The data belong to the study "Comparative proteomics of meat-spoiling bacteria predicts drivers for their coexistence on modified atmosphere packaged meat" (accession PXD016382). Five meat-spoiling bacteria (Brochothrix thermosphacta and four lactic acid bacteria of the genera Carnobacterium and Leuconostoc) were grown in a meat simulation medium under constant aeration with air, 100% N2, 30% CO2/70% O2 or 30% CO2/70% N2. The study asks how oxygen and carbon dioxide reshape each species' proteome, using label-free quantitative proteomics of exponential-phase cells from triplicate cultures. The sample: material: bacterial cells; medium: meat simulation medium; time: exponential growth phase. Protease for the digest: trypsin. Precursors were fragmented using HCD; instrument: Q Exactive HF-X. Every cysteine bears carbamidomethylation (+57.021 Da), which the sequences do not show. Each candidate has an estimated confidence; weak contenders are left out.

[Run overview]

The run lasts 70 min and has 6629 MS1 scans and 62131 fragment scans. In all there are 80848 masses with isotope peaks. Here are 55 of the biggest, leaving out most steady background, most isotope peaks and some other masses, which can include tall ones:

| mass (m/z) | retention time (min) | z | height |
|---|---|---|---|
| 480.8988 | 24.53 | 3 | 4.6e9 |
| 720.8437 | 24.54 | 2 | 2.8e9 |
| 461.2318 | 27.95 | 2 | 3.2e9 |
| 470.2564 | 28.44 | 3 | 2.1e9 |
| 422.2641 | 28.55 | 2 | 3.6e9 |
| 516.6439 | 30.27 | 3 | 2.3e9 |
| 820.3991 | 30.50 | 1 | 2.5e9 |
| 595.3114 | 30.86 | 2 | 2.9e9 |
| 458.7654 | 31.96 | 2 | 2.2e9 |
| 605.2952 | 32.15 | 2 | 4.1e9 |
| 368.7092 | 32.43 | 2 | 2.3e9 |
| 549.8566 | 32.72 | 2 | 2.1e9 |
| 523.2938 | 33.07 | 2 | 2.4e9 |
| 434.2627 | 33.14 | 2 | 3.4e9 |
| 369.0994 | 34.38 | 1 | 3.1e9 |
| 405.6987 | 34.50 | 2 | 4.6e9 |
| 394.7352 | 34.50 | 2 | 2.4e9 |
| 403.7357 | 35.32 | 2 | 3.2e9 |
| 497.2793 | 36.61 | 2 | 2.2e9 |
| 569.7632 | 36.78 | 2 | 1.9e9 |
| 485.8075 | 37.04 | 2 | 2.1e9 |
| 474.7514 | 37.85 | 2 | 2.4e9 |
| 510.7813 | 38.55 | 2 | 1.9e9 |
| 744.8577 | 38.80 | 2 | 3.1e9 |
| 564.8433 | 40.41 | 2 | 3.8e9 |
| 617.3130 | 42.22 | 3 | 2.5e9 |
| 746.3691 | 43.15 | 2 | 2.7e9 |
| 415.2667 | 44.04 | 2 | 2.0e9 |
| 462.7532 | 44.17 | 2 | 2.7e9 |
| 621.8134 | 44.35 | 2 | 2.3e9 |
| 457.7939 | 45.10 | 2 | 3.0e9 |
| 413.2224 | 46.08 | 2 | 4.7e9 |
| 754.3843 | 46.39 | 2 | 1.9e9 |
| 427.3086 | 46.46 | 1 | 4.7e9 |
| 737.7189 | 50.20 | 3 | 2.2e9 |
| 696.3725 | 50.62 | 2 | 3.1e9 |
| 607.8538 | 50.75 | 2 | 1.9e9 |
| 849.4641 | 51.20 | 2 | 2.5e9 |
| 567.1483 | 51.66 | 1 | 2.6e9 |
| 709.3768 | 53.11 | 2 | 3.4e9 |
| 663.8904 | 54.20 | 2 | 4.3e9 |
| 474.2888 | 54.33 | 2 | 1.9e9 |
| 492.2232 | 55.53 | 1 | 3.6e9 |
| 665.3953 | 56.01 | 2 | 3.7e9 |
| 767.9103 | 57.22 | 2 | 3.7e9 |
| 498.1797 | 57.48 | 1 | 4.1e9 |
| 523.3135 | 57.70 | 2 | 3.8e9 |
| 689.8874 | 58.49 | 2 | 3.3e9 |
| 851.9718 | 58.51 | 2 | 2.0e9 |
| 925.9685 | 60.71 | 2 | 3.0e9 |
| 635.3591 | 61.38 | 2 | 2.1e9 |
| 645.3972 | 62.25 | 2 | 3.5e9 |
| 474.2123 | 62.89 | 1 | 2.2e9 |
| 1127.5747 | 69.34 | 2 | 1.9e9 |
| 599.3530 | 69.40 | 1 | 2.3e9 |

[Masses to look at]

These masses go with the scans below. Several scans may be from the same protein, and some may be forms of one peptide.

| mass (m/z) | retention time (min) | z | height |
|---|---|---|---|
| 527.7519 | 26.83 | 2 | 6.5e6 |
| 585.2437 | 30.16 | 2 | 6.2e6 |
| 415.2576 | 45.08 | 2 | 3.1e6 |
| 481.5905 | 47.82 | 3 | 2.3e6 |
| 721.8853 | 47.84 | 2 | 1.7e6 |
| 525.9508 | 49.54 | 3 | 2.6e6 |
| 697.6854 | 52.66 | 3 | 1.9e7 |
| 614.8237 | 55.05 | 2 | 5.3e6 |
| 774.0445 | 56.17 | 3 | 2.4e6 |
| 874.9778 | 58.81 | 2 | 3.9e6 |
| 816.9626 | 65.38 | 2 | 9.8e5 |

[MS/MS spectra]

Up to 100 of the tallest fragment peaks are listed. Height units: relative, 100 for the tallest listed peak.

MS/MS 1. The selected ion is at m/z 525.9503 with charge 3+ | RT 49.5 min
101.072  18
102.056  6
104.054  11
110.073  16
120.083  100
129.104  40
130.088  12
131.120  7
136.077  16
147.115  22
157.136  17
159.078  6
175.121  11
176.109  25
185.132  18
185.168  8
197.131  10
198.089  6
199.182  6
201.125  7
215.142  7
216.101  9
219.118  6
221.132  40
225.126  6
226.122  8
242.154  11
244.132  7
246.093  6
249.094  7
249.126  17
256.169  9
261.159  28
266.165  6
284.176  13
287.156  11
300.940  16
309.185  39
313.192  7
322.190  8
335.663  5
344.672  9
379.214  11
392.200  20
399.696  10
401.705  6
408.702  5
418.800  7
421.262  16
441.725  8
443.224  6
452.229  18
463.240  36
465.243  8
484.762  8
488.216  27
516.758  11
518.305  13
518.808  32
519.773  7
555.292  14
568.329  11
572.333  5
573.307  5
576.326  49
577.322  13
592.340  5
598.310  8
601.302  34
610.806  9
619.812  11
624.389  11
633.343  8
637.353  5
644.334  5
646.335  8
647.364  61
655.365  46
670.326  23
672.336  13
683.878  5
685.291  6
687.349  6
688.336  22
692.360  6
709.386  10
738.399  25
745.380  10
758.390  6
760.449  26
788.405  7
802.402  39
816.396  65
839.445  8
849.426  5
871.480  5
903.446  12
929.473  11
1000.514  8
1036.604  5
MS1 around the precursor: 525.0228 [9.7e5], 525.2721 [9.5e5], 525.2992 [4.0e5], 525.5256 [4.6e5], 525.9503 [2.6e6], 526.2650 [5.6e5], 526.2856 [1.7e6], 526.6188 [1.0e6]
Peaks accounted for:
ion	m/z
y1 +K	147.12
y2 +N	261.16
y3 +M	392.20
y4 +A	463.24
y5 +L	576.33
y6 +A	647.36
y7 +L	760.45
b4	488.22
b5 +L	601.30
b6 +S	688.34
b6++	344.67
b7 +Q	816.40
b7++	408.70
b8 +L	929.47
b8++	465.24
b9 +A	1000.51
y1-H2O	129.10
y1-NH3	130.09
y2-NH3	244.13
y8-NH3	871.48
b6-H2O	670.33
b6-H2O++	335.66
b7-H2O++	399.70
a5	573.31
a7	788.41
int(ALA)	256.17
int(QLA)	313.19
immonium Q	101.07
immonium E	102.06
immonium M	104.05
Peptide call: SRDELSQLALAMNK - 99%

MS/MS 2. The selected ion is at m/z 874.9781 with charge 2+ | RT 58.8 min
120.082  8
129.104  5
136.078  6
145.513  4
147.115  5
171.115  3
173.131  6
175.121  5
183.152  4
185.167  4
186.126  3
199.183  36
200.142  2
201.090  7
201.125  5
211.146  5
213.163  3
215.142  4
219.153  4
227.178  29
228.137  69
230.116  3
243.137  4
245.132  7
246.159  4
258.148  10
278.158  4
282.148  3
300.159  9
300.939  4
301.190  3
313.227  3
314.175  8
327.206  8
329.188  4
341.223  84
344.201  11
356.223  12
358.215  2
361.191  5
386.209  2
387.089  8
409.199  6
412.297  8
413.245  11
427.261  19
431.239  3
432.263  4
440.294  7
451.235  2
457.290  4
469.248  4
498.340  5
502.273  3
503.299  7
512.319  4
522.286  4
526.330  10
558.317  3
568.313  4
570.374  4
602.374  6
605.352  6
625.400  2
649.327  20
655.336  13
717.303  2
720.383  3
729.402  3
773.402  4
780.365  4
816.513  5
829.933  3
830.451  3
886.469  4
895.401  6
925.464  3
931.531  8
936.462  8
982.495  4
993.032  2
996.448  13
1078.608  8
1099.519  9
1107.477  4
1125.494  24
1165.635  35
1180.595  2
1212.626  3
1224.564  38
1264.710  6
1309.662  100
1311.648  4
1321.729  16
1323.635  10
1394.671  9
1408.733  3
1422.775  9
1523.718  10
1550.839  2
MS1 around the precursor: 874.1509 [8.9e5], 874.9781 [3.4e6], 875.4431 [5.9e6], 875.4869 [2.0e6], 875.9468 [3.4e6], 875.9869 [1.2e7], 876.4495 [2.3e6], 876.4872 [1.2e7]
Peaks accounted for:
ion	m/z
y1 +R	175.12
y5	605.35
y6 +D	720.38
y8 +SE	936.46
y9 +Y	1099.52
y11 +PL	1309.66
y11++	655.34
y12 +V	1408.73
b2 +IN	228.14
b3 +L	341.22
b4 +V	440.29
y3-NH3	358.22
a2	200.14
a3	313.23
a4	412.30
int(NLV)	327.21
int(MVTV)	431.24
immonium Y	136.08
Peptide call: INLVPLYSEDMVTVR - 99%
Apparently also in the isolation window: LIEAVVETDEELMMK, charge 2, m/z 875.45; its peaks: y1 147.12, b2 227.18, y2 278.16, b3 356.22, y3 409.20, b4 427.26, y4 522.29, b5 526.33, b6 625.40, y7 895.40, y8 996.45, y9 1125.49, y10 1224.56, y11 1323.64, y12 1394.67, y13 1523.72

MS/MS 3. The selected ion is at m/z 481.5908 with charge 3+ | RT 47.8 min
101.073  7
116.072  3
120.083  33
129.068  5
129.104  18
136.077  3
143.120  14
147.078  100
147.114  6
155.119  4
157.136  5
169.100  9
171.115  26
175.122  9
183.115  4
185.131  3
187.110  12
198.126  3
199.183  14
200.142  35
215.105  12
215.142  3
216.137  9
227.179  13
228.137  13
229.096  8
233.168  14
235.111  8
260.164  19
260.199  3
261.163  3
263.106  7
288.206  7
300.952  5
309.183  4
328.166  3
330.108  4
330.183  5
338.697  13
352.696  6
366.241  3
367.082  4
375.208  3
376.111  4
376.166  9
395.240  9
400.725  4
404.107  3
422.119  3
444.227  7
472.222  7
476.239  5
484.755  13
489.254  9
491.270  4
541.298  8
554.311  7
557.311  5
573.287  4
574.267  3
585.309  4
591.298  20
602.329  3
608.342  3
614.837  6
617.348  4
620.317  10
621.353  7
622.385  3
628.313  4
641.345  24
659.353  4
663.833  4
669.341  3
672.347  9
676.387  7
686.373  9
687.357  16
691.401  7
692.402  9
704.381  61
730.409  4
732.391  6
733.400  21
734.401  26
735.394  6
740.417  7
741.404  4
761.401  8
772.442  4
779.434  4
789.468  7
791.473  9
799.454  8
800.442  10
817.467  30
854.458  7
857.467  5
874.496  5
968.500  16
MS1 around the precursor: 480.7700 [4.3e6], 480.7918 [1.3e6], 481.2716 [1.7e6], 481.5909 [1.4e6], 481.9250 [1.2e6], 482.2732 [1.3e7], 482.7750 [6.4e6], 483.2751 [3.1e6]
Peaks accounted for:
ion	m/z
y1 +R	175.12
y2 +L	288.21
y4 +HE	554.31
y5 +S	641.35
y6 +V	740.42
y7 +N	854.46
y8 +N	968.50
y8++	484.76
y9++ +I	541.30
y10++ +F	614.84
y11++ +D	672.35
b2 +VD	215.11
y8-NH3++	476.24
y11-NH3++	663.83
a2	187.11
immonium F	120.08
Peptide call: VDFINNVSHELR - 99%

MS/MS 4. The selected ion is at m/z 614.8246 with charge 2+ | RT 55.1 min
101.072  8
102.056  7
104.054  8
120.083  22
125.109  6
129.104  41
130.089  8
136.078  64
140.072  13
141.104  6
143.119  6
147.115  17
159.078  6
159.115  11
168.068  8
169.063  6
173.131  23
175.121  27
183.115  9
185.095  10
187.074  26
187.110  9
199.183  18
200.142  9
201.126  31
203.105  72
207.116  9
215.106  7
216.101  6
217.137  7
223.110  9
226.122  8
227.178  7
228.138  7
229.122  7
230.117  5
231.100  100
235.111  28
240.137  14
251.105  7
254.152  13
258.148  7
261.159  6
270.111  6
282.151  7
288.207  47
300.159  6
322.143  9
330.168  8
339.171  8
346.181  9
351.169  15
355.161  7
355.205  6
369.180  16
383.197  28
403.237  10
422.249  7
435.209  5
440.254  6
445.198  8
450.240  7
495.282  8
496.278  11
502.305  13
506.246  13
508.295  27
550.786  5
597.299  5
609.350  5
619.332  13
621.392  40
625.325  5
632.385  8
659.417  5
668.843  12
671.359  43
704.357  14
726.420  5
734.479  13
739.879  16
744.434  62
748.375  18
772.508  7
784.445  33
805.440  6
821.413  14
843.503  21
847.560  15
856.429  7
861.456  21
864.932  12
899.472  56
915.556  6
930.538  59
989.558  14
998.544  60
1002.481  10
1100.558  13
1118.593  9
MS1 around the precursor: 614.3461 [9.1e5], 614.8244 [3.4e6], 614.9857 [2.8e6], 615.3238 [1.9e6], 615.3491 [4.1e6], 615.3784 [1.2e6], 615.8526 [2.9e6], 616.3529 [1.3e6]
Peaks accounted for:
ion	m/z
y1 +R	175.12
y4 +SFV	508.30
y5 +Y	671.36
y6 +L	784.45
y7 +D	899.47
y7++	450.24
y8 +V	998.54
b2 +TE	231.10
b3 +V	330.17
b4 +D	445.20
a2	203.11
immonium E	102.06
immonium F	120.08
immonium Y	136.08
Peptide call: TEVDLYSFVR - 99%

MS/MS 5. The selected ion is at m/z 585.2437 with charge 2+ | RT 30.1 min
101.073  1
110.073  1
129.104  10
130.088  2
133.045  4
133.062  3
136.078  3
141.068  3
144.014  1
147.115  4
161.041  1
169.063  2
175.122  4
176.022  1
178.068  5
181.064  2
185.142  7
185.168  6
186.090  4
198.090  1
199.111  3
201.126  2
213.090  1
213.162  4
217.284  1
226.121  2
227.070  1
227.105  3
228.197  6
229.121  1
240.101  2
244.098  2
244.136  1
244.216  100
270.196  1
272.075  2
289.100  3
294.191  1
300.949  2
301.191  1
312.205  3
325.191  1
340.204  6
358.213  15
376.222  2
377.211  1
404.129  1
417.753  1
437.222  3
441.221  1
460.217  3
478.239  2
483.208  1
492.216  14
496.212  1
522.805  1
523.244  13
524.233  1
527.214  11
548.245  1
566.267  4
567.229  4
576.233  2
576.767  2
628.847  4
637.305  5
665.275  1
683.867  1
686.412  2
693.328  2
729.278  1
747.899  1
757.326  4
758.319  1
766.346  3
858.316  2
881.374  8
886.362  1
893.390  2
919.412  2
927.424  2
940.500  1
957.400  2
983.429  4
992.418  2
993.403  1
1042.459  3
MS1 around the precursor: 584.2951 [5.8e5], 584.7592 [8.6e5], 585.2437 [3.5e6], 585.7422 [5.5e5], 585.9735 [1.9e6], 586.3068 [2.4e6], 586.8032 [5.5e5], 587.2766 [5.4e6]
Peaks accounted for: -
Peptide call: not identified

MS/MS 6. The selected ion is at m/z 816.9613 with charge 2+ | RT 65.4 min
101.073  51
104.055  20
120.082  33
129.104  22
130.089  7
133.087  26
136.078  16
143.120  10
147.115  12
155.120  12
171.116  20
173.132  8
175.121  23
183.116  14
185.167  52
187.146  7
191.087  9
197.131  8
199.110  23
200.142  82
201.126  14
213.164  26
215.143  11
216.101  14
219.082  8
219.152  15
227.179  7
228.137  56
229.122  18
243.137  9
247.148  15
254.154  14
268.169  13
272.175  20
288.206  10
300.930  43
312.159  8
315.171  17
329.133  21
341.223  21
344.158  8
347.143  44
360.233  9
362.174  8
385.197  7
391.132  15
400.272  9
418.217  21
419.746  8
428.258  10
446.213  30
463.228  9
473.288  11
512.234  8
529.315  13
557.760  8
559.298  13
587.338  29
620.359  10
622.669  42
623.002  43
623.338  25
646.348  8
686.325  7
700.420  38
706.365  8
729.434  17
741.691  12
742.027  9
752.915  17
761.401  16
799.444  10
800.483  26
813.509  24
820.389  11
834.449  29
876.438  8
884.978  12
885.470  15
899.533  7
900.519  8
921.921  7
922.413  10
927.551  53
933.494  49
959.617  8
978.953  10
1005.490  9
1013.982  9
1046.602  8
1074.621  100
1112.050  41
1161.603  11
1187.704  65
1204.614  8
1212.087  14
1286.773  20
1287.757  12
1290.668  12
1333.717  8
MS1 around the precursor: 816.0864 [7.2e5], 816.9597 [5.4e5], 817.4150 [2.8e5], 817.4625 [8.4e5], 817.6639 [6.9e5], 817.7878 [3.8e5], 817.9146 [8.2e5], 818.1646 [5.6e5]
Peaks accounted for:
ion	m/z
y1 +R	175.12
y2 +I	288.21
y4 +NA	473.29
y5 +N	587.34
y6 +I	700.42
y7 +L	813.51
y8 +N	927.55
y9 +F	1074.62
y10 +L	1187.70
y11 +V	1286.77
b2 +MS	219.08
b3 +Q	347.14
b4 +V	446.21
b5 +L	559.30
b6 +F	706.37
b8 +NL	933.49
b3-H2O	329.13
a2	191.09
a4	418.22
int(SQV)	315.17
int(QVL)	341.22
int(VLF)	360.23
int(SQVL)	428.26
immonium Q	101.07
immonium M	104.06
immonium F	120.08
Peptide call: MSQVLFNLINNAIR - 99%

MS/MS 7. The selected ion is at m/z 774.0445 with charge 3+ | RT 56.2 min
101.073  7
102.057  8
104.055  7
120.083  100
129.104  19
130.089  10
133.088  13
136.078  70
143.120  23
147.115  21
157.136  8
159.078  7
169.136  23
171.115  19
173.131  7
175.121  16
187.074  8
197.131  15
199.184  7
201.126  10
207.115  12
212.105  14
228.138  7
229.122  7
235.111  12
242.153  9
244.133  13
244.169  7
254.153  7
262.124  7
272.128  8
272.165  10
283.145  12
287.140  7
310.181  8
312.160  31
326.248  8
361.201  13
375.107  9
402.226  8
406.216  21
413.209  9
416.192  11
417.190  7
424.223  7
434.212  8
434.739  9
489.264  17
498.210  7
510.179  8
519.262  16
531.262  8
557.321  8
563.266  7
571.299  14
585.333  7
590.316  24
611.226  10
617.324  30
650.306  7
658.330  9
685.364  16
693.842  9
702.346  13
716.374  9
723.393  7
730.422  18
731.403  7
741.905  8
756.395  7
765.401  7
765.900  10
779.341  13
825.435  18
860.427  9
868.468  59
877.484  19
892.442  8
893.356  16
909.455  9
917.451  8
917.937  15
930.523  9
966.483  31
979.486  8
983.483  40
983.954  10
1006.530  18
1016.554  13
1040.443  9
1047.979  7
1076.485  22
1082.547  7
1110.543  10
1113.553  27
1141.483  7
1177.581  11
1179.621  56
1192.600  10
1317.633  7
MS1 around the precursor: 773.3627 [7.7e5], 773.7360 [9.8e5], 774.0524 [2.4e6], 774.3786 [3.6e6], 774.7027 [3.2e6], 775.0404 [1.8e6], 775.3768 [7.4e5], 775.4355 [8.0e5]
Peaks accounted for:
ion	m/z
y1 +R	175.12
y2 +W	361.20
y3 +Q	489.26
y4 +Q	617.32
y6 +FL	877.48
y7 +E	1006.53
y9 +GE	1192.60
y11++ +PN	702.35
b2 +DK	244.13
b5 +DLL	585.33
b6 +M	716.37
b8 +SN	917.45
y11-NH3++	693.84
b10-H2O	1110.54
immonium Q	101.07
immonium E	102.06
immonium M	104.06
immonium F	120.08
Peptide call: DKDLLMSNPNGEEFLQQWR - 90%

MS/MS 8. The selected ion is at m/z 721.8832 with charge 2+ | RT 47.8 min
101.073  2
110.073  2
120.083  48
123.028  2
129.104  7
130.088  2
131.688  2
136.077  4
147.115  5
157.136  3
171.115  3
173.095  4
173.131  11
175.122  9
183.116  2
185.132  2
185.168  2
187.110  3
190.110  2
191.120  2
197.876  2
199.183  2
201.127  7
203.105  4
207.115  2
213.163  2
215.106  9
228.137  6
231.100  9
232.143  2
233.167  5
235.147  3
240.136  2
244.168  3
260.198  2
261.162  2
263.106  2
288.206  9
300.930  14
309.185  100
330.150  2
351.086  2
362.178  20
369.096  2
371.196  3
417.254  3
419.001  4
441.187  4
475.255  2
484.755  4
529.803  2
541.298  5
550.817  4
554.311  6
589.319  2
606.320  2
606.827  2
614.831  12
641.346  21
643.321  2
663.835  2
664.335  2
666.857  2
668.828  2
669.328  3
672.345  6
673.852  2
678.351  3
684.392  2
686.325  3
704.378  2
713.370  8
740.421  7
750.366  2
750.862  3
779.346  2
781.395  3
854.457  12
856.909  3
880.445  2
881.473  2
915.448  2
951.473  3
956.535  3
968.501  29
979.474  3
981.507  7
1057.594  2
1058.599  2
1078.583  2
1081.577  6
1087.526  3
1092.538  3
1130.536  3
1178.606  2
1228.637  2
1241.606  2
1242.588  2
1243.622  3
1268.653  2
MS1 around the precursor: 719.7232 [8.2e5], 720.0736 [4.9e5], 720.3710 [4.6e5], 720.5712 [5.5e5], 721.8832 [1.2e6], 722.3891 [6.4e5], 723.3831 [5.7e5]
The same neutral mass as scan 3, at another charge and at about the same time. Recurring here: scan 3's y5, y6, y7, y8, y8++, y9++, y10++ and y11++.
Peaks accounted for:
ion	m/z
y1 +R	175.12
y2 +L	288.21
y3 +E	417.25
y4 +H	554.31
y5 +S	641.35
y6 +V	740.42
y7 +N	854.46
y8 +N	968.50
y8++	484.76
y9 +I	1081.58
y9++	541.30
y10++ +F	614.83
y11++ +D	672.35
b2 +VD	215.11
b3 +F	362.18
b4 +I	475.26
b11	1268.65
y8-NH3	951.47
y10-NH3++	606.32
y11-NH3++	663.84
b6-NH3	686.33
a2	187.11
parent-NH3++	713.37
immonium H	110.07
immonium F	120.08
y10-NH3++ isotope	606.83
y11-NH3++ isotope	664.34
Peptide call: VDFINNVSHELR - 99%

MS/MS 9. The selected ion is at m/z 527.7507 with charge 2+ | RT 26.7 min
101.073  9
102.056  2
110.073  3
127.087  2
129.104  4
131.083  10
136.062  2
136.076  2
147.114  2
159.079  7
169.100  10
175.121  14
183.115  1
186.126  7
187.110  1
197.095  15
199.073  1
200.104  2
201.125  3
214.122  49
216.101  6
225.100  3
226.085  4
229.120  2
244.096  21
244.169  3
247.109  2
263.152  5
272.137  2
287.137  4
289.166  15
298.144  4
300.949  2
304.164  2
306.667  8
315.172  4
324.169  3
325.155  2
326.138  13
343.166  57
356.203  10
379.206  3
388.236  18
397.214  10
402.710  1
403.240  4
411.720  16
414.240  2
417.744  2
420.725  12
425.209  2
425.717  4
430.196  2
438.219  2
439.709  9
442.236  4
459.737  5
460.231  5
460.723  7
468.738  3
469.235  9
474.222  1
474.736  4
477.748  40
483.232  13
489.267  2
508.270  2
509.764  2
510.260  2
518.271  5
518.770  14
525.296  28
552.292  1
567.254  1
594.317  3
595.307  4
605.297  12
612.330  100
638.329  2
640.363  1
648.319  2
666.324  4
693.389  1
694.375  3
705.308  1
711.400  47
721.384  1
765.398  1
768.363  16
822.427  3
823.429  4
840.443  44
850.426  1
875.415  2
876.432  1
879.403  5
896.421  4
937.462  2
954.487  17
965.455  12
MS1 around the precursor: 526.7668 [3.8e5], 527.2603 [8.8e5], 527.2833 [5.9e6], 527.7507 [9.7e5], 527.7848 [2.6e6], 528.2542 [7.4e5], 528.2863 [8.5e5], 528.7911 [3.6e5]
Peaks accounted for:
ion	m/z
y1 +R	175.12
y2 +E	304.16
y3 +V	403.24
y5 +SD	605.30
y6 +Y	768.36
y7 +Q	896.42
b2 +SA	159.08
b3 +Q	287.14
y7-NH3	879.40
y7-H2O++	439.71
a2	131.08
immonium Q	101.07
immonium E	102.06
immonium Y	136.08
Peptide call: SAQYSDVER - 90%

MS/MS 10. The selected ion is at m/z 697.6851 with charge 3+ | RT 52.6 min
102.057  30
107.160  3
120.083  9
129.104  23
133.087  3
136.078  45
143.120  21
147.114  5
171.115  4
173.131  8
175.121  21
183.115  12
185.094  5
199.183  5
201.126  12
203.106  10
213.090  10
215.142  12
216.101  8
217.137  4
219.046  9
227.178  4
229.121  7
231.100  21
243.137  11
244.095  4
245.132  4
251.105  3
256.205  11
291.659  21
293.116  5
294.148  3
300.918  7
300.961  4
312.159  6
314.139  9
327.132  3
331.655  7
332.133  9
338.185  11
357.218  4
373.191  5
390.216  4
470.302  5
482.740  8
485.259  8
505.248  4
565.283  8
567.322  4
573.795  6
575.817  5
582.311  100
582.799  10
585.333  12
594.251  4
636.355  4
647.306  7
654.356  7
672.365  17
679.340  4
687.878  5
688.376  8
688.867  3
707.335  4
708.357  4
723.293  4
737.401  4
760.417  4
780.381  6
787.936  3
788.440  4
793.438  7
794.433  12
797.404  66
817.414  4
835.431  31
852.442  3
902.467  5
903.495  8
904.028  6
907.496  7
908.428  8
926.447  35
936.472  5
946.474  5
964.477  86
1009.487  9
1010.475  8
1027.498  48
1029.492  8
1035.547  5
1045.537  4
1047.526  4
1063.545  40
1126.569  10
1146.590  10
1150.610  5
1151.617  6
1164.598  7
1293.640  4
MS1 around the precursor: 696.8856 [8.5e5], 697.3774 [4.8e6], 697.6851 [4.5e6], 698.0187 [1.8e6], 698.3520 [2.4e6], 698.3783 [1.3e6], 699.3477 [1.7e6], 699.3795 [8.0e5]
Peaks accounted for: -
Peptide call: unknown

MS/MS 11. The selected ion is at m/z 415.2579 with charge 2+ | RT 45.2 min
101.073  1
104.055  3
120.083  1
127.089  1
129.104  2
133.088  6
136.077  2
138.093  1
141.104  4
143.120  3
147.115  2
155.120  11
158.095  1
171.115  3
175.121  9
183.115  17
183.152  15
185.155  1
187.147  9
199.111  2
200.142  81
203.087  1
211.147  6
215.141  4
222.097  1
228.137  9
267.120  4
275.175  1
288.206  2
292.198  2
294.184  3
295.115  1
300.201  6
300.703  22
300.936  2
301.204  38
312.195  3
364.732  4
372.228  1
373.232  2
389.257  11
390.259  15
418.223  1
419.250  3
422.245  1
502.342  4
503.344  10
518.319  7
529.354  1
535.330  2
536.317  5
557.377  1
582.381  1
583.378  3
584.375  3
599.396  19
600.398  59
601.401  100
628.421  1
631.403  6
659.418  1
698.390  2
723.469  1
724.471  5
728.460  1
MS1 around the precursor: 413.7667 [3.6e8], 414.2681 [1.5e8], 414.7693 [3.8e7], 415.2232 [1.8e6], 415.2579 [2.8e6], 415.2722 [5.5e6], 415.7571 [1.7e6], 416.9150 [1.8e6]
Peaks accounted for:
ion	m/z
y1 +R	175.12
y2 +I	288.21
y3 +M	419.25
y4 +V	518.32
y5 +L	631.40
y6 +P	728.46
y6++	364.73
b2 +TP	199.11
b3 +L	312.20
y1-NH3	158.10
b3-H2O	294.18
a2	171.12
immonium M	104.06
Peptide call: TPLVMIR - 90%

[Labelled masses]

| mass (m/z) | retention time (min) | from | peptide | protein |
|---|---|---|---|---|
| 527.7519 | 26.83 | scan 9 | SAQYSDVER | histidine kinase (A0AAW9JY17) |
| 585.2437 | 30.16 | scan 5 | unassigned | - |
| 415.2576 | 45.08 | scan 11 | TPLVMIR | histidine kinase (A0AAW9JY17) |
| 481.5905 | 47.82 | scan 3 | VDFINNVSHELR | histidine kinase (A0AAW9JY17) |
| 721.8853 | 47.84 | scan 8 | VDFINNVSHELR | histidine kinase (A0AAW9JY17) |
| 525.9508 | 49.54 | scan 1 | SRDELSQLALAMNK | histidine kinase (A0AAW9JY17) |
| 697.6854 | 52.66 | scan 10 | unassigned | - |
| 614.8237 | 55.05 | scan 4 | TEVDLYSFVR | histidine kinase (A0AAW9JY17) |
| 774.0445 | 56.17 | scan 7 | DKDLLMSNPNGEEFLQQWR | histidine kinase (A0AAW9JY17) |
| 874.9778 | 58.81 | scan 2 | INLVPLYSEDMVTVR | histidine kinase (A0AAW9JY17) |
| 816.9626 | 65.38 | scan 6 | MSQVLFNLINNAIR | histidine kinase (A0AAW9JY17) |

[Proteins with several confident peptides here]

- Scans 1, 2, 3, 4, 6, 7, 8, 9 and 11: 8 peptides of histidine kinase (RAK27_17470, A0AAW9JY17). These scans cover residues 222-235, 271-289, 291-299, 331-345, 365-383, 437-446 and 481-494 of its 600 residues.